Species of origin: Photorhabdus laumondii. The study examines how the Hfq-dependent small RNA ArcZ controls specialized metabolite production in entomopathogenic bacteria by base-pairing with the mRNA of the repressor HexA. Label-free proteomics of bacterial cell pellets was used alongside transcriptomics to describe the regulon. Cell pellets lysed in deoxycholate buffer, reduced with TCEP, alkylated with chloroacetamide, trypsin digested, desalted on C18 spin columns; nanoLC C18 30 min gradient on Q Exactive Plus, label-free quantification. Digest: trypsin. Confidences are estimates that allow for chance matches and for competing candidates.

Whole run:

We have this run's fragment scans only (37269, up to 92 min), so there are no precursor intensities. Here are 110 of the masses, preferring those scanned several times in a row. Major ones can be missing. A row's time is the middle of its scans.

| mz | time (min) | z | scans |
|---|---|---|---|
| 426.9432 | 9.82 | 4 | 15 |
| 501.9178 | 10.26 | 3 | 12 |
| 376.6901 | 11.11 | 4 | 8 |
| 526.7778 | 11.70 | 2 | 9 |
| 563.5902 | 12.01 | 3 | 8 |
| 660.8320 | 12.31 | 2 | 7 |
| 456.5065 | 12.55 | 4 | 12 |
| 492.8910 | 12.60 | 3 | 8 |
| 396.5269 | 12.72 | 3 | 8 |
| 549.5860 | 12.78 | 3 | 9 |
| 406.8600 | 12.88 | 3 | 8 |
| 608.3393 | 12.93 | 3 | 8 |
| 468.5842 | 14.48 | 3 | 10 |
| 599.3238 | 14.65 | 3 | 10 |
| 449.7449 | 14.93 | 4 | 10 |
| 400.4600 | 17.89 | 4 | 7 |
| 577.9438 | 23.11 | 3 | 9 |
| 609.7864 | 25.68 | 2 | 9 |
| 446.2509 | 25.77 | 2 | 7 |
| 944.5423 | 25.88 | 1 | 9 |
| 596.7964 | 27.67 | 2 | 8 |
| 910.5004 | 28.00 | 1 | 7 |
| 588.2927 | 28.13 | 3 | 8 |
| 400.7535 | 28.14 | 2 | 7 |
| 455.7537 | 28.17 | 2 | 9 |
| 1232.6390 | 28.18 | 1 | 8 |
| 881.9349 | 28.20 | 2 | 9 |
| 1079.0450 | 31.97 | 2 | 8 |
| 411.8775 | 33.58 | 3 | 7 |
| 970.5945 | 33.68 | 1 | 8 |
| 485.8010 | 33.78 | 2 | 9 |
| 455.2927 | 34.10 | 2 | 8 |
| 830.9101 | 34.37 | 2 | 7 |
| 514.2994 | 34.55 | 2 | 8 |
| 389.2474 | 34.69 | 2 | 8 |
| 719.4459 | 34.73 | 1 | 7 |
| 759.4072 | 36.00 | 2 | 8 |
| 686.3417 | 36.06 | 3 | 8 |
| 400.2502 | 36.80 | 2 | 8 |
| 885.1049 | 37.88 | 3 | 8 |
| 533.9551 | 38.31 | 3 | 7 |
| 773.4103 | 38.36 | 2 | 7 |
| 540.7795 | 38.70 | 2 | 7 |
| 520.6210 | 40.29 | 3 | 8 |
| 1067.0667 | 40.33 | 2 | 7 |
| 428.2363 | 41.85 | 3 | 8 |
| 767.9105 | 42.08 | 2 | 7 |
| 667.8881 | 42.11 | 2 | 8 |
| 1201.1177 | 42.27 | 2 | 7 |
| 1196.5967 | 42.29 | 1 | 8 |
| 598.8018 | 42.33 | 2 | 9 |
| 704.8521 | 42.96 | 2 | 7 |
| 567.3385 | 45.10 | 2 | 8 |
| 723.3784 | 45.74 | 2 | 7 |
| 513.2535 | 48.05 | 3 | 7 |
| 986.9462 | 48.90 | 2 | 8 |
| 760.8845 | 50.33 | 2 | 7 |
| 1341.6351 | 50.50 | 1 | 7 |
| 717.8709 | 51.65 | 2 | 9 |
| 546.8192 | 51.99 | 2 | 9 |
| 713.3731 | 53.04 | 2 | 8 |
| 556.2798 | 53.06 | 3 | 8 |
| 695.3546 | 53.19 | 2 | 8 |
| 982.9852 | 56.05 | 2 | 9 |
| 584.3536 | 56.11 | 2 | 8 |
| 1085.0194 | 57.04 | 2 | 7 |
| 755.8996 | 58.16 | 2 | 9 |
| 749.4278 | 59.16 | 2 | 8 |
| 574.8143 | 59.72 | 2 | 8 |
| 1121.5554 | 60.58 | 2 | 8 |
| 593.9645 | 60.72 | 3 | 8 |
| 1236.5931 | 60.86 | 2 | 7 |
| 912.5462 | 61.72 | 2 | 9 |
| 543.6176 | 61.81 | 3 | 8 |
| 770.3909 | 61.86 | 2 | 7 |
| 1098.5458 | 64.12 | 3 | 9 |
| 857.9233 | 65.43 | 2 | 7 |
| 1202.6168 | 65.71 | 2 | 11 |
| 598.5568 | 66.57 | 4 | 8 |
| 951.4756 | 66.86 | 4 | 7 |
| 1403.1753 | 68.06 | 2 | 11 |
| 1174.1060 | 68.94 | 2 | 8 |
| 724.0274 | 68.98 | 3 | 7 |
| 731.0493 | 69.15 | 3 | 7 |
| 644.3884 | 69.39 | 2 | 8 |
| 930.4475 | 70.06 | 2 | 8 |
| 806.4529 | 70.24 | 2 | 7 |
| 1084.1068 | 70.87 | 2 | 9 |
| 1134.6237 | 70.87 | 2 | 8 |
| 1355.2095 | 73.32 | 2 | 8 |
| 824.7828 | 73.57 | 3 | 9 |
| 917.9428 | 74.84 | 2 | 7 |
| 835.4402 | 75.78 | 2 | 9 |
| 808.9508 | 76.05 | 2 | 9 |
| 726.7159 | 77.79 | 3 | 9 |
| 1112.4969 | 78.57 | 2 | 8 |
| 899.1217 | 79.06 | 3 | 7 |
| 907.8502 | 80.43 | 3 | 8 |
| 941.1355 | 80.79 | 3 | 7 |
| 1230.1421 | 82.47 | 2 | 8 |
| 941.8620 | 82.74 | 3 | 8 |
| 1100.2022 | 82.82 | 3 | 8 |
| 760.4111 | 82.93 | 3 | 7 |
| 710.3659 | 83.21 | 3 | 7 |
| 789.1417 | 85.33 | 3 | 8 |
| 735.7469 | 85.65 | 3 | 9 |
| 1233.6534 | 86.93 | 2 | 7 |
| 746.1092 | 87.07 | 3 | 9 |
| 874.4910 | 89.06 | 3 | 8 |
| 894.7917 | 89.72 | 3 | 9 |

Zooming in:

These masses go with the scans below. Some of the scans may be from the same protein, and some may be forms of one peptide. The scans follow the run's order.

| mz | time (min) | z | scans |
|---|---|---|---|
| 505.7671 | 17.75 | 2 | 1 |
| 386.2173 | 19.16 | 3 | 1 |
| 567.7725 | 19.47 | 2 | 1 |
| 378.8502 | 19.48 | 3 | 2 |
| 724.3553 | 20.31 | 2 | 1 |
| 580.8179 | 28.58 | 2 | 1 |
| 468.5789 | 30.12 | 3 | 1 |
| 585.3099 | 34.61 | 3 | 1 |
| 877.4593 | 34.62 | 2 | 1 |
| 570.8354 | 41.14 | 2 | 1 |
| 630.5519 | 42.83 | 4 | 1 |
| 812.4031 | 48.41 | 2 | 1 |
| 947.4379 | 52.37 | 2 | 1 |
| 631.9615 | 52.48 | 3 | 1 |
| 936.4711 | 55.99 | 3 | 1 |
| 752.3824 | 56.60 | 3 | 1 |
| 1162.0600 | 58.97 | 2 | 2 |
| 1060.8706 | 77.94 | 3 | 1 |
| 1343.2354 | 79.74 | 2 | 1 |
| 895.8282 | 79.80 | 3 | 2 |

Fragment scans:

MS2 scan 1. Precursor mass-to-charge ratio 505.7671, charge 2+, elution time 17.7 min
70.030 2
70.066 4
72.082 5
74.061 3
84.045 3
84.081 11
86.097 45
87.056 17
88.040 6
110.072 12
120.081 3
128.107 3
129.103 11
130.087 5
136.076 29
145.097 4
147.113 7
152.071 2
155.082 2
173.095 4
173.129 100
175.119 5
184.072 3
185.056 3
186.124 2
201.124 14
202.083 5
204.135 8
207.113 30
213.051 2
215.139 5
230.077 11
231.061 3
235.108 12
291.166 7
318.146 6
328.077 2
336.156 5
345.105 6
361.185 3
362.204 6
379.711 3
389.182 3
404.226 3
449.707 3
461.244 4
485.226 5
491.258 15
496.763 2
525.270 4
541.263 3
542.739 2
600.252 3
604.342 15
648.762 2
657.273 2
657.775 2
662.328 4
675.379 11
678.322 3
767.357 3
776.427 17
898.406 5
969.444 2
Candidate sequences:
* AYTALSTQR (prob. 99%)
Matched peaks: 74.06 imm T, 84.05 imm Q-NH3, 86.10 imm L/I, 136.08 imm Y, 175.12 y1, 207.11 a2, 235.11 b2, 318.15 b3-H2O, 336.16 b3, 379.71 y7-H2O++, 389.18 b4-H2O, 404.23 y3, 461.24 y8-H2O++, 491.26 y4, 496.76 precursor-H2O++, 604.34 y5, 675.38 y6, 776.43 y7

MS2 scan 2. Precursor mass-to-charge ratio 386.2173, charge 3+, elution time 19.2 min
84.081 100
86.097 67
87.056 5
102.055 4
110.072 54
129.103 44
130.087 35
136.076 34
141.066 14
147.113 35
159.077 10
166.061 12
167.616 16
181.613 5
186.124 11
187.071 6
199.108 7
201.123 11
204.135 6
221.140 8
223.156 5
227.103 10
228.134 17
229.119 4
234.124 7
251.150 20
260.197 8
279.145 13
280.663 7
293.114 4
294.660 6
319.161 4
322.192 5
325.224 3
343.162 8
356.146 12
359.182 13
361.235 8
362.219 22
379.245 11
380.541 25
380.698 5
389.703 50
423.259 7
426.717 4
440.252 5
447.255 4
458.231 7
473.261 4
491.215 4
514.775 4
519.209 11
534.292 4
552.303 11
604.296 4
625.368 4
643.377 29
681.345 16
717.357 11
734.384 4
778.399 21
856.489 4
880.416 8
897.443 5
Candidate sequences:
* KIHPEEYLK (prob. 99%)
Matched peaks: 84.08 imm K-NH3, 86.10 imm L/I, 102.06 imm E, 110.07 imm H, 129.10 y1-H2O, 130.09 y1-NH3, 136.08 imm Y, 147.11 y1, 181.61 b3-NH3++, 199.11 internal-PE-CO, 223.16 internal-IH-CO, 227.10 internal-PE, 251.15 internal-IH, 260.20 y2, 293.11 internal-EY, 294.66 b5-NH3++, 356.15 internal-PEE, 359.18 b6-NH3++, 361.24 b3-H2O, 362.22 b3-NH3, 379.25 b3, 380.54 precursor-NH3+++, 380.70 y6-H2O++, 389.70 y6++, 423.26 y3, 458.23 y7++, 514.78 y8++, 519.21 internal-PEEY, 534.29 y4-H2O, 552.30 y4, 681.35 y5, 717.36 b6-NH3, 734.38 b6, 778.40 y6, 880.42 b7-NH3, 897.44 b7
Probable co-eluting peptide: ADLNVPVKDGK (3+, m/z 385.88): 187.07 b2, 204.14 y2, 319.16 y3, 447.26 y4, 643.38 y6, 856.49 y8

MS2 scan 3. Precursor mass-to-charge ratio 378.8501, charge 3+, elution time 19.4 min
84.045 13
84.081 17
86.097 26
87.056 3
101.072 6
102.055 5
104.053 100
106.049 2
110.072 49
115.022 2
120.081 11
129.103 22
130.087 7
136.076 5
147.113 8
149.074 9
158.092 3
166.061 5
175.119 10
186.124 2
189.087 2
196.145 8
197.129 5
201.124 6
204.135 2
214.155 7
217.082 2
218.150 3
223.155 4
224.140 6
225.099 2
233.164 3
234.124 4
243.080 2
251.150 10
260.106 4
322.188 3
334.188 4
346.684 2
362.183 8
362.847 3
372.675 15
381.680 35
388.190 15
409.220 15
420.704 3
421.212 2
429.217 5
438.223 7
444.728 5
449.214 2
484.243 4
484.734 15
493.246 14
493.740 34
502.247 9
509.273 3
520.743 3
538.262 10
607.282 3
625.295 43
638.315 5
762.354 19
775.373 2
Candidate sequences:
* MQLHSESFR (prob. 99%)
Matched peaks: 84.05 imm E-H2O, 86.10 imm L/I, 101.07 imm Q, 102.06 imm E, 104.05 imm M, 110.07 imm H, 120.08 imm F, 158.09 y1-NH3, 175.12 y1, 189.09 internal-SE-CO, 217.08 internal-SE, 223.16 internal-LH-CO, 225.10 internal-HS, 243.08 b2-NH3, 251.15 internal-LH, 260.11 b2, 322.19 y2, 372.68 y6-H2O++, 381.68 y6++, 409.22 y3, 429.22 y7-H2O++, 438.22 y7++, 493.25 y8-H2O++, 493.74 y8-NH3++, 502.25 y8++, 538.26 y4, 607.28 y5-H2O, 625.30 y5, 762.35 y6

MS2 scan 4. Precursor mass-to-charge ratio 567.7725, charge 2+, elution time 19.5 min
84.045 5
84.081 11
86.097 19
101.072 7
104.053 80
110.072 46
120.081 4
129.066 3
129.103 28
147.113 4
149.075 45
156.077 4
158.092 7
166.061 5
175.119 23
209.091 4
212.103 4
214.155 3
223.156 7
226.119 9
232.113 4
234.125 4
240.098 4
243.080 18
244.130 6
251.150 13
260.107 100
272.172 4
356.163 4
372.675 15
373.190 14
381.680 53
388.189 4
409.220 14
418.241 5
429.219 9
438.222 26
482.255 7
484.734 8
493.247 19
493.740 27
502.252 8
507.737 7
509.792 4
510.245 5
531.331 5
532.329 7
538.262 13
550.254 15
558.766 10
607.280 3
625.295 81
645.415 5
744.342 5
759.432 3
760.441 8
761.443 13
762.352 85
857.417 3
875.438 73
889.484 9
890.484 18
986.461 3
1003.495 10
Same neutral mass as scan 3, in a different charge state and at about the same time. Recurring here: scan 3's y1, y3, y4, y5, y6, y6++, y7++ and y8++.
Candidate sequences:
* MQLHSESFR (prob. 99%)
Matched peaks: 84.05 imm E-H2O, 86.10 imm L/I, 101.07 imm Q, 104.05 imm M, 110.07 imm H, 120.08 imm F, 158.09 y1-NH3, 175.12 y1, 223.16 internal-LH-CO, 232.11 a2, 243.08 b2-NH3, 251.15 internal-LH, 260.11 b2, 356.16 b3-NH3, 372.68 y6-H2O++, 373.19 b3, 381.68 y6++, 409.22 y3, 429.22 y7-H2O++, 438.22 y7++, 482.26 a4, 493.25 y8-H2O++, 493.74 y8-NH3++, 502.25 y8++, 510.25 b4, 538.26 y4, 558.77 precursor-H2O++, 607.28 y5-H2O, 625.30 y5, 744.34 y6-H2O, 762.35 y6, 875.44 y7, 986.46 y8-NH3, 1003.50 y8

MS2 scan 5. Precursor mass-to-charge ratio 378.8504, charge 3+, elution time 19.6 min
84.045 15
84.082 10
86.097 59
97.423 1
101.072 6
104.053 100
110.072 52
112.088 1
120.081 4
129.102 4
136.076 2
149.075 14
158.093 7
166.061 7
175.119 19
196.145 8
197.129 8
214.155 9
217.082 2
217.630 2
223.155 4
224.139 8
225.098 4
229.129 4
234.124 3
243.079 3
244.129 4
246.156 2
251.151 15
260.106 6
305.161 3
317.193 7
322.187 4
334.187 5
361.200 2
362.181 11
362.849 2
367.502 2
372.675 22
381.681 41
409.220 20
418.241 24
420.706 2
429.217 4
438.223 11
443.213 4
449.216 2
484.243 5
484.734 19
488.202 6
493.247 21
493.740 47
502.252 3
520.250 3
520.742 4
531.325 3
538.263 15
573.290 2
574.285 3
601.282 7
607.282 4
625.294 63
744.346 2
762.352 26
Same precursor as scan 3 and at about the same time. Shared peaks include that scan's y2, y3, y4, y5, y6, y6++, y7++ and y8++.
Candidate sequences:
* MQLHSESFR (prob. 99%)
Matched peaks: 84.05 imm E-H2O, 86.10 imm L/I, 101.07 imm Q, 104.05 imm M, 110.07 imm H, 112.09 imm R-NH3, 120.08 imm F, 158.09 y1-NH3, 175.12 y1, 217.08 internal-SE, 223.16 internal-LH-CO, 225.10 internal-HS, 243.08 b2-NH3, 251.15 internal-LH, 260.11 b2, 305.16 y2-NH3, 322.19 y2, 372.68 y6-H2O++, 381.68 y6++, 409.22 y3, 429.22 y7-H2O++, 438.22 y7++, 493.25 y8-H2O++, 493.74 y8-NH3++, 502.25 y8++, 520.25 y4-H2O, 538.26 y4, 607.28 y5-H2O, 625.29 y5, 744.35 y6-H2O, 762.35 y6

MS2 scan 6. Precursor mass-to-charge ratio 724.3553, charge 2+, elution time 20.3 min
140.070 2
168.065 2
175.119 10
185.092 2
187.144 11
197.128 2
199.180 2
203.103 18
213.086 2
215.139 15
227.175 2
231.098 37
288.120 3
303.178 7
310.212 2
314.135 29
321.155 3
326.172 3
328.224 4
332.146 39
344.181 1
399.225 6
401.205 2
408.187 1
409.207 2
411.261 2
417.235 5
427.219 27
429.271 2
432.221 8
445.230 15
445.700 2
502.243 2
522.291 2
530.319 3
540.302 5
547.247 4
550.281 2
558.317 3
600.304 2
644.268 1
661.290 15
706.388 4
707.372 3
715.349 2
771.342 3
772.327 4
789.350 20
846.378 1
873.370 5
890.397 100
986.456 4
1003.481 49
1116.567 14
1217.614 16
Candidate sequences:
* TETLITQNDEQR (prob. 99%)
Matched peaks: 175.12 y1, 187.14 internal-TL-CO, 197.13 internal-TL-H2O, 199.18 internal-LI-CO, 203.10 a2, 213.09 b2-H2O, 215.14 internal-TL, 227.18 internal-LI, 231.10 b2, 303.18 y2, 310.21 internal-TLI-H2O, 314.14 b3-H2O, 326.17 internal-ETL-H2O, 328.22 internal-TLI, 332.15 b3, 344.18 internal-ETL, 417.24 a4, 427.22 b4-H2O, 429.27 internal-TLIT, 432.22 y3, 445.23 b4, 445.70 y7++, 502.24 y8++, 530.32 a5, 540.30 b5-H2O, 547.25 y4, 558.32 b5, 600.30 y10-H2O++, 644.27 y5-NH3, 661.29 y5, 715.35 precursor-H2O++, 771.34 y6-H2O, 772.33 y6-NH3, 789.35 y6, 873.37 y7-NH3, 890.40 y7, 986.46 y8-NH3, 1003.48 y8, 1116.57 y9, 1217.61 y10

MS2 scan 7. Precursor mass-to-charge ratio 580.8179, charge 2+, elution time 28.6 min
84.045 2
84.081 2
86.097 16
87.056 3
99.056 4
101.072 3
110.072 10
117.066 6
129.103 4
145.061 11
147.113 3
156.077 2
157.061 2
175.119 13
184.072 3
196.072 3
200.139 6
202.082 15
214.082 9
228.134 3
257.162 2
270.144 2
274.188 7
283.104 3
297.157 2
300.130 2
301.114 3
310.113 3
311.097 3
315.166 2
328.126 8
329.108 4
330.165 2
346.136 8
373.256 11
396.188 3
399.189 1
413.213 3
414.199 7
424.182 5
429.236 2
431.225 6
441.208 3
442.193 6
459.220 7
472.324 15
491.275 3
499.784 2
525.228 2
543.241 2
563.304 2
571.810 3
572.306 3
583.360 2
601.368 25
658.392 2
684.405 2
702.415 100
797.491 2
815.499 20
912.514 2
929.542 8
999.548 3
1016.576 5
Candidate sequences:
* GSSNITEVVVR (prob. 99%)
Matched peaks: 84.05 imm E-H2O, 86.10 imm L/I, 87.06 imm N, 117.07 a2, 145.06 b2, 175.12 y1, 184.07 internal-SN-H2O, 200.14 internal-NI-CO, 202.08 internal-SN, 214.08 b3-H2O, 228.13 internal-NI, 257.16 y2-NH3, 274.19 y2, 297.16 internal-SNI-H2O, 315.17 internal-SNI, 328.13 b4-H2O, 329.11 b4-NH3, 330.17 internal-TEV, 346.14 b4, 373.26 y3, 429.24 internal-TEVV, 431.23 a5, 441.21 b5-H2O, 442.19 b5-NH3, 459.22 b5, 472.32 y4, 499.78 y9-H2O++, 543.24 b6-NH3, 571.81 precursor-H2O++, 572.31 precursor-NH3++, 583.36 y5-H2O, 601.37 y5, 684.41 y6-H2O, 702.42 y6, 797.49 y7-H2O, 815.50 y7, 912.51 y8-NH3, 929.54 y8, 999.55 y9-NH3, 1016.58 y9

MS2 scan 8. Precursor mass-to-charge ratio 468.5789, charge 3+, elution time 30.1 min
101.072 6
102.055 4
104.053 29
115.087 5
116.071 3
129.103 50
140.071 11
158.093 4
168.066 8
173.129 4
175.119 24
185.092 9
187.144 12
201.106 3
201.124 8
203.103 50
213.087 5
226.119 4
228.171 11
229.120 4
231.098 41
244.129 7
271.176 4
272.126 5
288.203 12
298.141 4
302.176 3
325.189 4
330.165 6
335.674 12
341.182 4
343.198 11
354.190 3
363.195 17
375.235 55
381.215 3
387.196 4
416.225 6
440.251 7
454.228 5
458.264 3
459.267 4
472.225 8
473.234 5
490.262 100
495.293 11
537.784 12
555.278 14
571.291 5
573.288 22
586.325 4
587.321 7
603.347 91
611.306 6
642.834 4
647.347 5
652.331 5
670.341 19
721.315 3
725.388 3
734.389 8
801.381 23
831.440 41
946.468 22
Candidate sequences:
* TEVKDPMLDSIR (prob. 99%)
Matched peaks: 102.06 imm E, 104.05 imm M, 158.09 y1-NH3, 173.13 internal-SI-CO, 175.12 y1, 201.12 internal-SI, 203.10 a2, 213.09 b2-H2O, 228.17 internal-VK, 229.12 internal-EV, 231.10 b2, 244.13 internal-KD, 271.18 y2-NH3, 288.20 y2, 302.18 y5++, 330.17 b3, 335.67 b6++, 341.18 internal-KDP, 343.20 internal-VKD, 375.24 y3, 416.23 y7++, 440.25 b4-H2O, 458.26 b4, 472.23 internal-KDPM, 473.23 y4-NH3, 490.26 y4, 537.78 y9++, 555.28 b5-H2O, 573.29 b5, 586.33 y5-NH3, 587.32 y10++, 603.35 y5, 642.83 y11-H2O++, 652.33 b6-H2O, 670.34 b6, 734.39 y6, 801.38 b7, 831.44 y7, 946.47 y8

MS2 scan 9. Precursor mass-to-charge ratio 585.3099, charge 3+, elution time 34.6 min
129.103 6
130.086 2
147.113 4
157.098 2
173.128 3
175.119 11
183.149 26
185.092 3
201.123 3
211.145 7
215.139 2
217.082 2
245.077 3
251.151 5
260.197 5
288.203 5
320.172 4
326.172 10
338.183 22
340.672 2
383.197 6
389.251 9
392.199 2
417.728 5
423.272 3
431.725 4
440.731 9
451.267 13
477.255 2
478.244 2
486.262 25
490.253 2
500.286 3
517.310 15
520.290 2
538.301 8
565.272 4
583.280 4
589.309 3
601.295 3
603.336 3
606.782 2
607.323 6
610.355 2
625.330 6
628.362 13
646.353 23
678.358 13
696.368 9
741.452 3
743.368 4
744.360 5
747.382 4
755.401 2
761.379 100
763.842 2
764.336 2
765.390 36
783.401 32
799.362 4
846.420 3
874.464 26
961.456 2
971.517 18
Candidate sequences:
* SLHLSSASPIDEQTLR (prob. 99%)
Matched peaks: 157.10 internal-SP-CO, 173.13 a2, 175.12 y1, 183.15 internal-PI-CO, 185.09 internal-SP, 201.12 b2, 211.15 internal-PI, 215.14 internal-TL, 217.08 internal-DE-CO, 245.08 internal-DE, 251.15 internal-LH, 288.20 y2, 320.17 b3-H2O, 326.17 internal-PID, 338.18 b3, 383.20 b8-H2O++, 389.25 y3, 392.20 b8++, 423.27 a4, 431.73 b9-H2O++, 440.73 b9++, 451.27 b4, 477.26 y8-H2O++, 486.26 y8++, 500.29 y4-NH3, 517.31 y4, 520.29 b5-H2O, 538.30 b5, 583.28 internal-PIDEQ, 607.32 b6-H2O, 625.33 b6, 646.35 y5, 678.36 b7-H2O, 696.37 b7, 743.37 y6-H2O, 744.36 y6-NH3, 755.40 a8, 761.38 y6, 765.39 b8-H2O, 783.40 b8, 874.46 y7, 971.52 y8

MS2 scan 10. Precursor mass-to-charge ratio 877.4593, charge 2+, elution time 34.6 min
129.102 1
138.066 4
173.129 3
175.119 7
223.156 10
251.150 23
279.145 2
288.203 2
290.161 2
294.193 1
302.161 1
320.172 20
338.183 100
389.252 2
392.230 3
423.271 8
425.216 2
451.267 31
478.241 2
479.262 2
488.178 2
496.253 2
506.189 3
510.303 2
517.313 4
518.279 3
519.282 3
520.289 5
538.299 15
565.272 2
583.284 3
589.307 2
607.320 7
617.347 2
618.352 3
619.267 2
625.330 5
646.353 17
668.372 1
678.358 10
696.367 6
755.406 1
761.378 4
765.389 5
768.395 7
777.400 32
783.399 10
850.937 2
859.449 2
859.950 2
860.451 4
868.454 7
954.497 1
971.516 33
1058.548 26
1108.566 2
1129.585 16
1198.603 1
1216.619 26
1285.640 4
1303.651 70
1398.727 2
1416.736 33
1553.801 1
The same neutral mass as scan 9, in a different charge state and at about the same time. Recurring here: scan 9's b8, y1, y2, y3, y4, y5, y6 and y8.
Candidate sequences:
* SLHLSSASPIDEQTLR (prob. 99%)
Matched peaks: 173.13 a2, 175.12 y1, 223.16 internal-LH-CO, 251.15 internal-LH, 288.20 y2, 320.17 b3-H2O, 338.18 b3, 389.25 y3, 423.27 a4, 425.22 internal-HLSS, 451.27 b4, 510.30 a5, 517.31 y4, 520.29 b5-H2O, 538.30 b5, 607.32 b6-H2O, 625.33 b6, 646.35 y5, 668.37 a7, 678.36 b7-H2O, 696.37 b7, 755.41 a8, 761.38 y6, 765.39 b8-H2O, 768.40 y14-H2O++, 777.40 y14++, 783.40 b8, 868.45 precursor-H2O++, 954.50 y8-NH3, 971.52 y8, 1058.55 y9, 1108.57 b11, 1129.59 y10, 1198.60 y11-H2O, 1216.62 y11, 1285.64 y12-H2O, 1303.65 y12, 1398.73 y13-H2O, 1416.74 y13, 1553.80 y14

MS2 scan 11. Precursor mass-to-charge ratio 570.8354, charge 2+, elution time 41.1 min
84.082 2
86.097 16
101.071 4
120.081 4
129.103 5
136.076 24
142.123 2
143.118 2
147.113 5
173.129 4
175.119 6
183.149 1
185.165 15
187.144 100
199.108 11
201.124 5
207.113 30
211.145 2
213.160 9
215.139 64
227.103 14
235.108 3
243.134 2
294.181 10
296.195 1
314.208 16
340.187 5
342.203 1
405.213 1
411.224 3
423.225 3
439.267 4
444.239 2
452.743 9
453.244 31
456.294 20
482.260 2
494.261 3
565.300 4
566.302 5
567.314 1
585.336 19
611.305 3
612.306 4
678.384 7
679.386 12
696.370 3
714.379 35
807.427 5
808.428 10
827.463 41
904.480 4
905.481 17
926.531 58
Candidate sequences:
* TIVLEEPLAR (prob. 99%)
Matched peaks: 86.10 imm L/I, 175.12 y1, 183.15 internal-PL-CO, 185.17 internal-IV-CO, 187.14 a2, 199.11 internal-EP-CO, 211.15 internal-PL, 213.16 internal-IV, 215.14 b2, 227.10 internal-EP, 243.13 internal-LE, 296.20 b3-H2O, 314.21 b3, 340.19 internal-EPL, 342.20 internal-VLE, 411.22 internal-EPLA, 439.27 y4-NH3, 456.29 y4, 585.34 y5, 696.37 y6-H2O, 714.38 y6, 827.46 y7, 926.53 y8
Probable co-eluting peptide: AYPELAAEFK (2+, m/z 569.79): 147.11 y1, 235.11 b2, 294.18 y2, 423.23 y3, 494.26 y4, 565.30 y5, 678.38 y6, 807.43 y7, 904.48 y8

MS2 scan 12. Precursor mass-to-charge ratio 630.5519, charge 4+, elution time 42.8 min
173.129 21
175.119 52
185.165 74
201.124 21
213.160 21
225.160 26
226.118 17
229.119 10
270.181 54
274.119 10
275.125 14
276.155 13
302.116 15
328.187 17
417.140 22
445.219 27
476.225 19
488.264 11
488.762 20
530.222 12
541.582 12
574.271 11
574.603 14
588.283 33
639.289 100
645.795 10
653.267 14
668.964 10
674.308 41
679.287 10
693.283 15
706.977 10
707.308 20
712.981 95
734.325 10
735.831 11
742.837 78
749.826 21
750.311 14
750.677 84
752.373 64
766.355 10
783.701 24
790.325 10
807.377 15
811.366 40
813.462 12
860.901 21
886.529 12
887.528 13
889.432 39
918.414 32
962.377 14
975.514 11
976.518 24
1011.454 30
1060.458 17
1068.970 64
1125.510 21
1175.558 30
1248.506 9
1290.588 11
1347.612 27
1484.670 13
Candidate sequences:
* VAVIDWDVHHGN[Deamidated]GTQHIYWDR (prob. 99%)
Matched peaks: 175.12 y1, 185.17 internal-VI-CO, 201.12 internal-ID-CO, 213.16 internal-VI, 229.12 internal-ID, 270.18 b3, 274.12 internal-DW-CO, 275.13 internal-HH, 302.12 internal-DW, 328.19 internal-VID, 417.14 internal-DWD, 445.22 y6++, 476.23 y3, 530.22 internal-IDWD, 574.27 y14+++, 574.60 y14+++ isotope, 588.28 y9++, 639.29 y4, 645.80 y10++, 674.31 y11++, 712.98 y17+++, 734.33 y12-NH3++, 742.84 y12++, 750.68 y18+++, 752.37 y5, 783.70 y19+++, 807.38 y20+++, 811.37 y13++, 860.90 y14++, 889.43 y6, 918.41 y15++, 1011.45 y16++, 1060.46 y17-NH3++, 1068.97 y17++, 1125.51 y18++, 1175.56 y9, 1290.59 y10, 1347.61 y11, 1484.67 y12

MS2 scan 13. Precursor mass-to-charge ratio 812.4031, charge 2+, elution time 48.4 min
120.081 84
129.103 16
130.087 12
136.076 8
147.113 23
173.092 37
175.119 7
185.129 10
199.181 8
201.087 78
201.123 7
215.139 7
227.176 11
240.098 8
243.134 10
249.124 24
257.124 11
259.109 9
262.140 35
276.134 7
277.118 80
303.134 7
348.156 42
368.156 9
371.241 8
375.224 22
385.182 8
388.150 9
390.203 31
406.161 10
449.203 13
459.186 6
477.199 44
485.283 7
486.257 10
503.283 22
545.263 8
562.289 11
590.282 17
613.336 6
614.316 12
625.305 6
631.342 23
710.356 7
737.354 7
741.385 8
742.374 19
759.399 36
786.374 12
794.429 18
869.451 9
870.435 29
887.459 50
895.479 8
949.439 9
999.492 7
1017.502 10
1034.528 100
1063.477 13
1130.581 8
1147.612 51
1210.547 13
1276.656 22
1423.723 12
Candidate sequences:
* AEFELFQQQQLDK (prob. 99%)
Matched peaks: 120.08 imm F, 129.10 y1-H2O, 130.09 y1-NH3, 147.11 y1, 173.09 a2, 201.09 b2, 215.14 internal-EL-CO, 243.13 internal-EL, 249.12 internal-EF-CO, 257.12 internal-QQ, 259.11 internal-EF-H2O, 262.14 y2, 276.13 internal-FQ, 277.12 internal-EF, 348.16 b3, 375.22 y3, 385.18 internal-QQQ, 388.15 internal-EFE-H2O, 390.20 internal-FEL, 406.16 internal-EFE, 449.20 a4, 459.19 b4-H2O, 477.20 b4, 486.26 y4-NH3, 503.28 y4, 562.29 a5, 590.28 b5, 613.34 y5-H2O, 614.32 y5-NH3, 631.34 y5, 737.35 b6, 741.39 y6-H2O, 742.37 y6-NH3, 759.40 y6, 869.45 y7-H2O, 870.44 y7-NH3, 887.46 y7, 1017.50 y8-NH3, 1034.53 y8, 1130.58 y9-NH3, 1147.61 y9, 1276.66 y10, 1423.72 y11

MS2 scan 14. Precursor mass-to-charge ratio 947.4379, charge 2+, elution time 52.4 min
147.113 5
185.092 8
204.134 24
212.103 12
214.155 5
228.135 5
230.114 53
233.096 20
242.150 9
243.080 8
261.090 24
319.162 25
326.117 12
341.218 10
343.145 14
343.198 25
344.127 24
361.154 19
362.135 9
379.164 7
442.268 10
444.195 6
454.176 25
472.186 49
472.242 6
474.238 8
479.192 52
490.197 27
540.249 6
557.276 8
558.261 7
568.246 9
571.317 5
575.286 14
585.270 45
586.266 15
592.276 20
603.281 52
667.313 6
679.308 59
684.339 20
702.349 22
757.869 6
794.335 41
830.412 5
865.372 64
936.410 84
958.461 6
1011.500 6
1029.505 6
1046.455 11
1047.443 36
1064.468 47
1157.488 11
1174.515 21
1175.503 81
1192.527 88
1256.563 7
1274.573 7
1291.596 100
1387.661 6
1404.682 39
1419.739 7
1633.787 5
Candidate sequences:
* EMTQLVQQAADSLC[Carbamidomethyl]DGK (prob. 99%)
Matched peaks: 147.11 y1, 204.13 y2, 212.10 internal-TQ-H2O, 214.16 internal-QL-CO, 228.14 internal-VQ, 230.11 internal-TQ, 233.10 a2, 242.15 internal-QL, 243.08 b2-H2O, 261.09 b2, 319.16 y3, 341.22 internal-QLV, 343.15 internal-MTQ-H2O, 343.20 internal-TQL, 344.13 b3-H2O, 361.15 internal-MTQ, 362.14 b3, 442.27 internal-TQLV, 472.19 b4-H2O, 474.24 internal-MTQL, 479.19 y4, 490.20 b4, 575.29 a5, 585.27 b5-H2O, 586.27 b5-H2O isotope, 592.28 y5, 603.28 b5, 679.31 y6, 684.34 b6-H2O, 702.35 b6, 757.87 y14-H2O++, 794.34 y7, 830.41 b7, 865.37 y8, 936.41 y9, 958.46 b8, 1011.50 b9-H2O, 1029.51 b9, 1046.46 y10-H2O, 1047.44 y10-NH3, 1064.47 y10, 1174.52 y11-H2O, 1175.50 y11-NH3, 1192.53 y11, 1274.57 y12-NH3, 1291.60 y12, 1387.66 y13-NH3, 1404.68 y13, 1633.79 y15

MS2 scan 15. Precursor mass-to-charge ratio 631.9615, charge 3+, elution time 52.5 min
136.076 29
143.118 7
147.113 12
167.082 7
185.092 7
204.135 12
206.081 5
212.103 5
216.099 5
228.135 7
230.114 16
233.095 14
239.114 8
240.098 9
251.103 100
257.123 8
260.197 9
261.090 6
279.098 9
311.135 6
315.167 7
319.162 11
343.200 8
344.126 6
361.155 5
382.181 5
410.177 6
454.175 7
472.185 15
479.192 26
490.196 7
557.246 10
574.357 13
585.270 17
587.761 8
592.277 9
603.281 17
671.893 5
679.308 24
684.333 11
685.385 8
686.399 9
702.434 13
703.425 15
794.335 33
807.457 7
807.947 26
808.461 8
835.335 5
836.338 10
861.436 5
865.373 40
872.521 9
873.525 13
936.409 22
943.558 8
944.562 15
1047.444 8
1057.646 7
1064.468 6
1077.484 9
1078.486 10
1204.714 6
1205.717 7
The same neutral mass as scan 14, at another charge and at about the same time. Recurring here: that scan's y3, y4, y5, y6, y7, y8, y9 and y10.
Candidate sequences:
* EMTQLVQQAADSLC[Carbamidomethyl]DGK (prob. 99%)
Matched peaks: 147.11 y1, 204.14 y2, 233.10 a2, 240.10 y4++, 261.09 b2, 319.16 y3, 343.20 internal-TQL, 344.13 b3-H2O, 361.16 internal-MTQ, 472.19 b4-H2O, 479.19 y4, 490.20 b4, 585.27 b5-H2O, 587.76 y11-H2O++, 592.28 y5, 603.28 b5, 679.31 y6, 684.33 b6-H2O, 794.34 y7, 865.37 y8, 936.41 y9, 1047.44 y10-NH3, 1064.47 y10
Probable co-eluting peptide: DYGNTHFIAGIQSNLLK (3+, m/z 631.00): 260.20 y2, 279.10 b2, 574.36 y5, 835.34 b7, 872.52 y8, 943.56 y9

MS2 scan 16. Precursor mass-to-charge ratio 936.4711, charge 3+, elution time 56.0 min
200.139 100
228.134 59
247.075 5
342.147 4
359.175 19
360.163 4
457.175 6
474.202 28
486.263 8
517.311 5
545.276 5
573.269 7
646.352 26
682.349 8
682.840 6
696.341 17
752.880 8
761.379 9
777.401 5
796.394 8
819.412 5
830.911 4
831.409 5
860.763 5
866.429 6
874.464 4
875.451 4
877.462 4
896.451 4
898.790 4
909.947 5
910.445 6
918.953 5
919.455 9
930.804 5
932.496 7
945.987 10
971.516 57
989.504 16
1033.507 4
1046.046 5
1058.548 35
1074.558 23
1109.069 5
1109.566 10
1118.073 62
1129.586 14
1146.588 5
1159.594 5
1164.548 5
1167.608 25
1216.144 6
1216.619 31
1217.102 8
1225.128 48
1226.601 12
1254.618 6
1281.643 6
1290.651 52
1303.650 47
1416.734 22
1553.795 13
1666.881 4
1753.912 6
Compared with scan 9, this peptide measures about 1053.48 Da heavier. The peaks in common include that scan's y4, y5, y6, y7, y8 and y8++. Moved by the same mass, divided by the ion's charge: scan 9's b2 to 1254.62 (b12 here), b8++ to 918.95 (b18++ here).
Candidate sequences:
* NLMDVSGLSHSLHLSSASPIDEQTLR (prob. 99%)
Matched peaks: 200.14 a2, 228.13 b2, 247.08 internal-MD, 342.15 b3-NH3, 359.18 b3, 360.16 internal-LMD, 457.18 b4-NH3, 474.20 b4, 486.26 y8++, 517.31 y4, 545.28 a5, 573.27 b5, 646.35 y5, 696.34 b13++, 752.88 b14++, 761.38 y6, 777.40 y14++, 796.39 b15++, 830.91 b16-H2O++, 831.41 b16-NH3++, 860.76 y24+++, 866.43 b17-H2O++, 874.46 y7, 877.46 y16++, 909.95 b18-H2O++, 910.45 b18-NH3++, 918.95 b18++, 919.46 b18++ isotope, 930.80 precursor-NH3+++, 945.99 y17++, 971.52 y8, 989.50 y18++, 1046.05 y19++, 1058.55 y9, 1074.56 y20++, 1109.07 y21-H2O++, 1109.57 y21-NH3++, 1118.07 y21++, 1129.59 y10, 1167.61 y22++, 1216.62 y11, 1225.13 y23++, 1254.62 b12, 1281.64 y24-H2O++, 1290.65 y24++, 1303.65 y12, 1416.73 y13, 1553.80 y14, 1666.88 y15, 1753.91 y16

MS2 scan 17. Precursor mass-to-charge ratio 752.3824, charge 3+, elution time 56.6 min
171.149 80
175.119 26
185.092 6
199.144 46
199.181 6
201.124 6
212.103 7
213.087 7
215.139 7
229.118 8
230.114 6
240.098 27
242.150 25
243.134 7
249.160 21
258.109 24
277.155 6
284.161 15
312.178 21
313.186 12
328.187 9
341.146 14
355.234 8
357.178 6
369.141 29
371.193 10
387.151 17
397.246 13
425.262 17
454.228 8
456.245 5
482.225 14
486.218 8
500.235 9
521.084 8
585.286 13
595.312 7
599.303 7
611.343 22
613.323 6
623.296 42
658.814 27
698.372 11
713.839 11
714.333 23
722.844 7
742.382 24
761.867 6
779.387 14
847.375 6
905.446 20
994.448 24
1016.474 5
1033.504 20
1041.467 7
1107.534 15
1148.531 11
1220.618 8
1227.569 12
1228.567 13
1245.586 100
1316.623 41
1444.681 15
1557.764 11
Candidate sequences:
* VVEQEILQAPDQYMWLHR (prob. 99%)
Matched peaks: 171.15 a2, 175.12 y1, 199.14 b2, 201.12 internal-VE-CO, 213.09 internal-PD, 215.14 internal-EI-CO, 229.12 internal-VE, 230.11 internal-EQ-CO, 240.10 internal-EQ-H2O, 242.15 internal-LQ, 243.13 internal-EI, 258.11 internal-EQ, 312.18 y2, 313.19 internal-LQA, 328.19 b3, 341.15 internal-PDQ, 355.23 internal-ILQ, 357.18 internal-VEQ, 369.14 internal-EQE-H2O, 371.19 internal-QEI, 387.15 internal-EQE, 425.26 y3, 456.25 b4, 486.22 internal-VEQE, 500.24 internal-EQEI, 585.29 b5, 611.34 y4, 623.30 y9++, 658.81 y10++, 698.37 b6, 713.84 y11-H2O++, 714.33 y11-NH3++, 722.84 y11++, 742.38 y5, 779.39 y12++, 905.45 y6, 1016.47 y7-NH3, 1033.50 y7, 1148.53 y8, 1227.57 y9-H2O, 1228.57 y9-NH3, 1245.59 y9, 1316.62 y10, 1444.68 y11, 1557.76 y12
Probable co-eluting peptide: SPVLIFEDADIER (2+, m/z 752.39): 185.09 b2, 284.16 b3, 397.25 b4, 847.38 y7, 994.45 y8, 1107.53 y9, 1220.62 y10

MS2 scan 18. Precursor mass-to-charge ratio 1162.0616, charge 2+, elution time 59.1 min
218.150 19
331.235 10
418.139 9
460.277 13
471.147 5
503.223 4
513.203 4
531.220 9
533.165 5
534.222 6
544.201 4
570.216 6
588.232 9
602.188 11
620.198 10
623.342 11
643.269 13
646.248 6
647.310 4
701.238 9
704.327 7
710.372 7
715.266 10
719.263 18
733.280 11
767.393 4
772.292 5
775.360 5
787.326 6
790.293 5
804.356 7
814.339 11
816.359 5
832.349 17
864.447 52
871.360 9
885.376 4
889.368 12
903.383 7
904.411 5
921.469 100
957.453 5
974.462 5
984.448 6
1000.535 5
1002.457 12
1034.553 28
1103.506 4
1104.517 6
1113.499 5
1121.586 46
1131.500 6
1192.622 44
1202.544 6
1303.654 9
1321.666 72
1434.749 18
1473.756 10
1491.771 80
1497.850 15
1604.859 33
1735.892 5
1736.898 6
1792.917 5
Candidate sequences:
* VSDN[Deamidated]GGGMLGIEASLGPGSYEIAK (prob. 90%)
Matched peaks: 218.15 y2, 331.24 y3, 460.28 y4, 534.22 internal-PGSYE, 570.22 b7-H2O, 588.23 b7, 623.34 y5, 647.31 internal-PGSYEI, 710.37 y6, 719.26 b8, 767.39 y7, 804.36 a9, 814.34 b9-H2O, 832.35 b9, 864.45 y8, 871.36 b10-H2O, 889.37 b10, 921.47 y9, 974.46 a11, 984.45 b11-H2O, 1002.46 b11, 1034.55 y10, 1103.51 a12, 1113.50 b12-H2O, 1121.59 y11, 1131.50 b12, 1192.62 y12, 1202.54 b13, 1303.65 y13-H2O, 1321.67 y13, 1434.75 y14, 1473.76 y15-H2O, 1491.77 y15, 1604.86 y16, 1735.89 y17, 1736.90 y17 isotope, 1792.92 y18

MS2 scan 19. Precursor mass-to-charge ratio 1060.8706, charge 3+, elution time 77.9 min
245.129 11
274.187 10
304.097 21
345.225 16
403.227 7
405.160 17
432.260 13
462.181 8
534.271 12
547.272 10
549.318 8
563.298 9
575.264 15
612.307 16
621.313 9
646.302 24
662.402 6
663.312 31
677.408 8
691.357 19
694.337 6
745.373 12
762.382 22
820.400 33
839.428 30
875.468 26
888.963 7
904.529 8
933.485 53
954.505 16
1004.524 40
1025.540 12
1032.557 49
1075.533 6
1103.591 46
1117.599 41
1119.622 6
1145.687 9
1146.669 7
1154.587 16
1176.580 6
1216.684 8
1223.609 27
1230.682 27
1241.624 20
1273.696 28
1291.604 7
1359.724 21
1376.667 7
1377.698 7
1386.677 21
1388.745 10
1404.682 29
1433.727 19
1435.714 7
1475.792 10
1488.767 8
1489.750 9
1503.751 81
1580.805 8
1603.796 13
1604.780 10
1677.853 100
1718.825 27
Candidate sequences:
* LVVVHEGGYAESYVPFC[Carbamidomethyl]GLAVLEQMSGIR (prob. 99%)
Matched peaks: 245.13 internal-PF, 345.23 y3, 405.16 internal-PFC[Carbamidomethyl], 432.26 y4, 462.18 internal-PFC[Carbamidomethyl]G, 563.30 y5, 575.26 internal-PFC[Carbamidomethyl]GL, 612.31 b12-H2O++, 621.31 b12++, 646.30 internal-PFC[Carbamidomethyl]GLA, 691.36 y6, 820.40 y7, 839.43 y15++, 888.96 y16++, 933.49 y8, 954.51 b9, 1025.54 b10, 1032.56 y9, 1103.59 y10, 1154.59 b11, 1216.68 y11, 1223.61 b12-H2O, 1241.62 b12, 1273.70 y12, 1386.68 b13-H2O, 1404.68 b13, 1433.73 y13, 1503.75 b14, 1580.81 y14, 1677.85 y15

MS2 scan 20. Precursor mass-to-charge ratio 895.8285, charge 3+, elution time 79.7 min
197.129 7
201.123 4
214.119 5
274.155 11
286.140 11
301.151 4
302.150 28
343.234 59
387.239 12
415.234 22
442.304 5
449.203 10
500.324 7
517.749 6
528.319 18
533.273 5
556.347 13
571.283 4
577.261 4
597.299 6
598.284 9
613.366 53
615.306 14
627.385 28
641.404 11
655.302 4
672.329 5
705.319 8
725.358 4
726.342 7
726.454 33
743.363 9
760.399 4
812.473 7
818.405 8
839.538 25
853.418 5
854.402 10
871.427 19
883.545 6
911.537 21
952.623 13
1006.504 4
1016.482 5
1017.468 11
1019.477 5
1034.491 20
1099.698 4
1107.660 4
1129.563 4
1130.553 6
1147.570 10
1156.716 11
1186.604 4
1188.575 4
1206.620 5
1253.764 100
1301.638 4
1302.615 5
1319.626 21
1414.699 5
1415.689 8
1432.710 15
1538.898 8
Candidate sequences:
* TAQSNLGAQYLGDIPGFLLLGGGVPVK (prob. 99%)
Matched peaks: 197.13 internal-VP, 214.12 internal-GGV, 286.14 internal-LGD, 301.15 b3, 302.15 internal-PGF, 343.23 y3, 415.23 internal-IPGF, 442.30 y4, 449.20 internal-YLGD, 528.32 internal-PGFLL, 556.35 y6, 597.30 b6-H2O, 598.28 b6-NH3, 613.37 y7, 615.31 b6, 627.39 y13++, 641.40 internal-PGFLLL, 655.30 b7-NH3, 672.33 b7, 725.36 b8-H2O, 726.34 b8-NH3, 726.45 y8, 743.36 b8, 839.54 y9, 853.42 b9-H2O, 854.40 b9-NH3, 871.43 b9, 952.62 y10, 1006.50 a10, 1016.48 b10-H2O, 1017.47 b10-NH3, 1034.49 b10, 1099.70 y11, 1129.56 b11-H2O, 1130.55 b11-NH3, 1147.57 b11, 1156.72 y12, 1253.76 y13, 1319.63 b13, 1414.70 b14-H2O, 1415.69 b14-NH3, 1432.71 b14, 1538.90 y16

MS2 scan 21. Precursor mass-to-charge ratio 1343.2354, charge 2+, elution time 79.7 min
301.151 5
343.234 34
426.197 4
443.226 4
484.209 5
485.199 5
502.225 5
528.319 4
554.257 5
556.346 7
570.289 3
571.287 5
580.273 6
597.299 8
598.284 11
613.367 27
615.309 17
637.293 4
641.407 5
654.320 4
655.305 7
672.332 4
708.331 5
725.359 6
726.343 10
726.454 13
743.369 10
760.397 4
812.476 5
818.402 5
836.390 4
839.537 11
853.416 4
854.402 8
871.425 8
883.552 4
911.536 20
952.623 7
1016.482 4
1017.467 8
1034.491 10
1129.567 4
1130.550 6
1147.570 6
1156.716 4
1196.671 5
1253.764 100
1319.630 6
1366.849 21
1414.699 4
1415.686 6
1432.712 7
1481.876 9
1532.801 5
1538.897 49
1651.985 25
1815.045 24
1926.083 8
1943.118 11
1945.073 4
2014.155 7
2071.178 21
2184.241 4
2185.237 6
Same neutral mass as scan 20, in a different charge state and at about the same time. The peaks in common include that scan's y6, y7, y8, y9, y10, y12, y13 and y16.
Candidate sequences:
* TAQSNLGAQYLGDIPGFLLLGGGVPVK (prob. 99%)
Matched peaks: 301.15 b3, 343.23 y3, 443.23 internal-QSNL, 484.21 b5-H2O, 485.20 b5-NH3, 502.23 b5, 528.32 internal-PGFLL, 556.35 y6, 597.30 b6-H2O, 598.28 b6-NH3, 613.37 y7, 615.31 b6, 641.41 internal-PGFLLL, 654.32 b7-H2O, 655.31 b7-NH3, 672.33 b7, 725.36 b8-H2O, 726.34 b8-NH3, 726.45 y8, 743.37 b8, 839.54 y9, 853.42 b9-H2O, 854.40 b9-NH3, 871.43 b9, 952.62 y10, 1016.48 b10-H2O, 1017.47 b10-NH3, 1034.49 b10, 1129.57 b11-H2O, 1130.55 b11-NH3, 1147.57 b11, 1156.72 y12, 1253.76 y13, 1319.63 b13, 1366.85 y14, 1414.70 b14-H2O, 1415.69 b14-NH3, 1432.71 b14, 1481.88 y15, 1538.90 y16, 1651.99 y17, 1815.05 y18, 1926.08 y19-NH3, 1943.12 y19, 2014.16 y20, 2071.18 y21, 2184.24 y22, 2185.24 y22 isotope

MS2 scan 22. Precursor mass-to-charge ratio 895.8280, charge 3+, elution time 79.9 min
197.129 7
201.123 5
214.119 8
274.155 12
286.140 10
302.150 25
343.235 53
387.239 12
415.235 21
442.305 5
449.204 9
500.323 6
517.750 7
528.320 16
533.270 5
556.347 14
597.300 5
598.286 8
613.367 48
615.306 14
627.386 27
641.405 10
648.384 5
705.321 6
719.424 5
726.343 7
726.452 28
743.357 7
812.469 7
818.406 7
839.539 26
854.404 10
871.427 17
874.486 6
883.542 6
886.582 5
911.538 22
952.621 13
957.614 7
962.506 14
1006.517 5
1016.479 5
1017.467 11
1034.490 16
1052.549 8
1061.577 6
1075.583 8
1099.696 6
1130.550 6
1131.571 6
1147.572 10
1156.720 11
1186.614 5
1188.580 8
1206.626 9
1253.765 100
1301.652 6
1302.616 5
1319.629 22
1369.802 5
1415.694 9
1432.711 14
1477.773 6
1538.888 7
Same precursor as scan 20 and at about the same time. Shared peaks include that scan's y8, y9, y10, y11, y12, y13, y13++ and y16.
Candidate sequences:
* TAQSNLGAQYLGDIPGFLLLGGGVPVK (prob. 99%)
Matched peaks: 197.13 internal-VP, 214.12 internal-GGV, 286.14 internal-LGD, 302.15 internal-PGF, 343.24 y3, 415.24 internal-IPGF, 442.31 y4, 449.20 internal-YLGD, 528.32 internal-PGFLL, 556.35 y6, 597.30 b6-H2O, 598.29 b6-NH3, 613.37 y7, 615.31 b6, 627.39 y13++, 641.41 internal-PGFLLL, 726.34 b8-NH3, 726.45 y8, 839.54 y9, 854.40 b9-NH3, 871.43 b9, 952.62 y10, 1016.48 b10-H2O, 1017.47 b10-NH3, 1034.49 b10, 1099.70 y11, 1130.55 b11-NH3, 1131.57 b11-NH3 isotope, 1147.57 b11, 1156.72 y12, 1253.77 y13, 1302.62 b13-NH3, 1319.63 b13, 1415.69 b14-NH3, 1432.71 b14, 1538.89 y16

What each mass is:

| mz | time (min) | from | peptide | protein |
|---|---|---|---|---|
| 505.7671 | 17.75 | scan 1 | AYTALSTQR | Heme-binding protein (A0A6L9JT14) |
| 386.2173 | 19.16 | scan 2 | KIHPEEYLK | Class II histone deacetylase (A0A6L9JK33) |
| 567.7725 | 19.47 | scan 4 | MQLHSESFR | Class II histone deacetylase (A0A6L9JK33) |
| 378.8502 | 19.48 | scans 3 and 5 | MQLHSESFR | Class II histone deacetylase (A0A6L9JK33) |
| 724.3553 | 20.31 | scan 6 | TETLITQNDEQR | Phage tail assembly protein (A0A6L9JNR5) |
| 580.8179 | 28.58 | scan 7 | GSSNITEVVVR | Phage tail assembly protein (A0A6L9JNR5) |
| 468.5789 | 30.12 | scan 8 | TEVKDPMLDSIR | Class II histone deacetylase (A0A6L9JK33) |
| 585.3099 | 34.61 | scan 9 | SLHLSSASPIDEQTLR | Class II histone deacetylase (A0A6L9JK33) |
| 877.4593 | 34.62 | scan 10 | SLHLSSASPIDEQTLR | Class II histone deacetylase (A0A6L9JK33) |
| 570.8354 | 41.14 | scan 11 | TIVLEEPLAR | Phage tail assembly protein (A0A6L9JNR5) |
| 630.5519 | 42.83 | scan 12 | VAVIDWDVHHGN[Deamidated]GTQHIYWDR | Class II histone deacetylase (A0A6L9JK33) |
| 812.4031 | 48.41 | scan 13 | AEFELFQQQQLDK | Class II histone deacetylase (A0A6L9JK33) |
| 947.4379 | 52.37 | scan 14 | EMTQLVQQAADSLC[Carbamidomethyl]DGK | Class II histone deacetylase (A0A6L9JK33) |
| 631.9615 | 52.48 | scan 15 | EMTQLVQQAADSLC[Carbamidomethyl]DGK | Class II histone deacetylase (A0A6L9JK33) |
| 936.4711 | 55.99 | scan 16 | NLMDVSGLSHSLHLSSASPIDEQTLR | Class II histone deacetylase (A0A6L9JK33) |
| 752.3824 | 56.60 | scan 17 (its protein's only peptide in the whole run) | VVEQEILQAPDQYMWLHR | lpxL (rests on one peptide) |
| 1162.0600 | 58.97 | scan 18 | VSDN[Deamidated]GGGMLGIEASLGPGSYEIAK | Class II histone deacetylase (A0A6L9JK33) |
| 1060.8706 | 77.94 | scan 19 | LVVVHEGGYAESYVPFC[Carbamidomethyl]GLAVLEQMSGIR | Class II histone deacetylase (A0A6L9JK33) |
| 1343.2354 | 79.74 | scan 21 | TAQSNLGAQYLGDIPGFLLLGGGVPVK | Heme-binding protein (A0A6L9JT14) |
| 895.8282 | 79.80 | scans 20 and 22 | TAQSNLGAQYLGDIPGFLLLGGGVPVK | Heme-binding protein (A0A6L9JT14) |

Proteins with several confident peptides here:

- Scans 1, 20, 21 and 22: 2 peptides of Heme-binding protein (GPY51_12575, A0A6L9JT14). These scans cover residues 85-93 and 101-127 of its 164 residues.
- Scans 2, 3, 4, 5, 8, 9, 10, 12, 13, 14, 15, 16, 18 and 19: 10 peptides of Class II histone deacetylase (GPY51_03950, A0A6L9JK33). These scans cover residues 51-85, 90-113, 175-195, 279-345 and 351-363 of its 370 residues.
- Scans 6, 7 and 11: 3 peptides of Phage tail assembly protein (GPY51_16890, A0A6L9JNR5). These scans cover residues 2-34 of its 105 residues.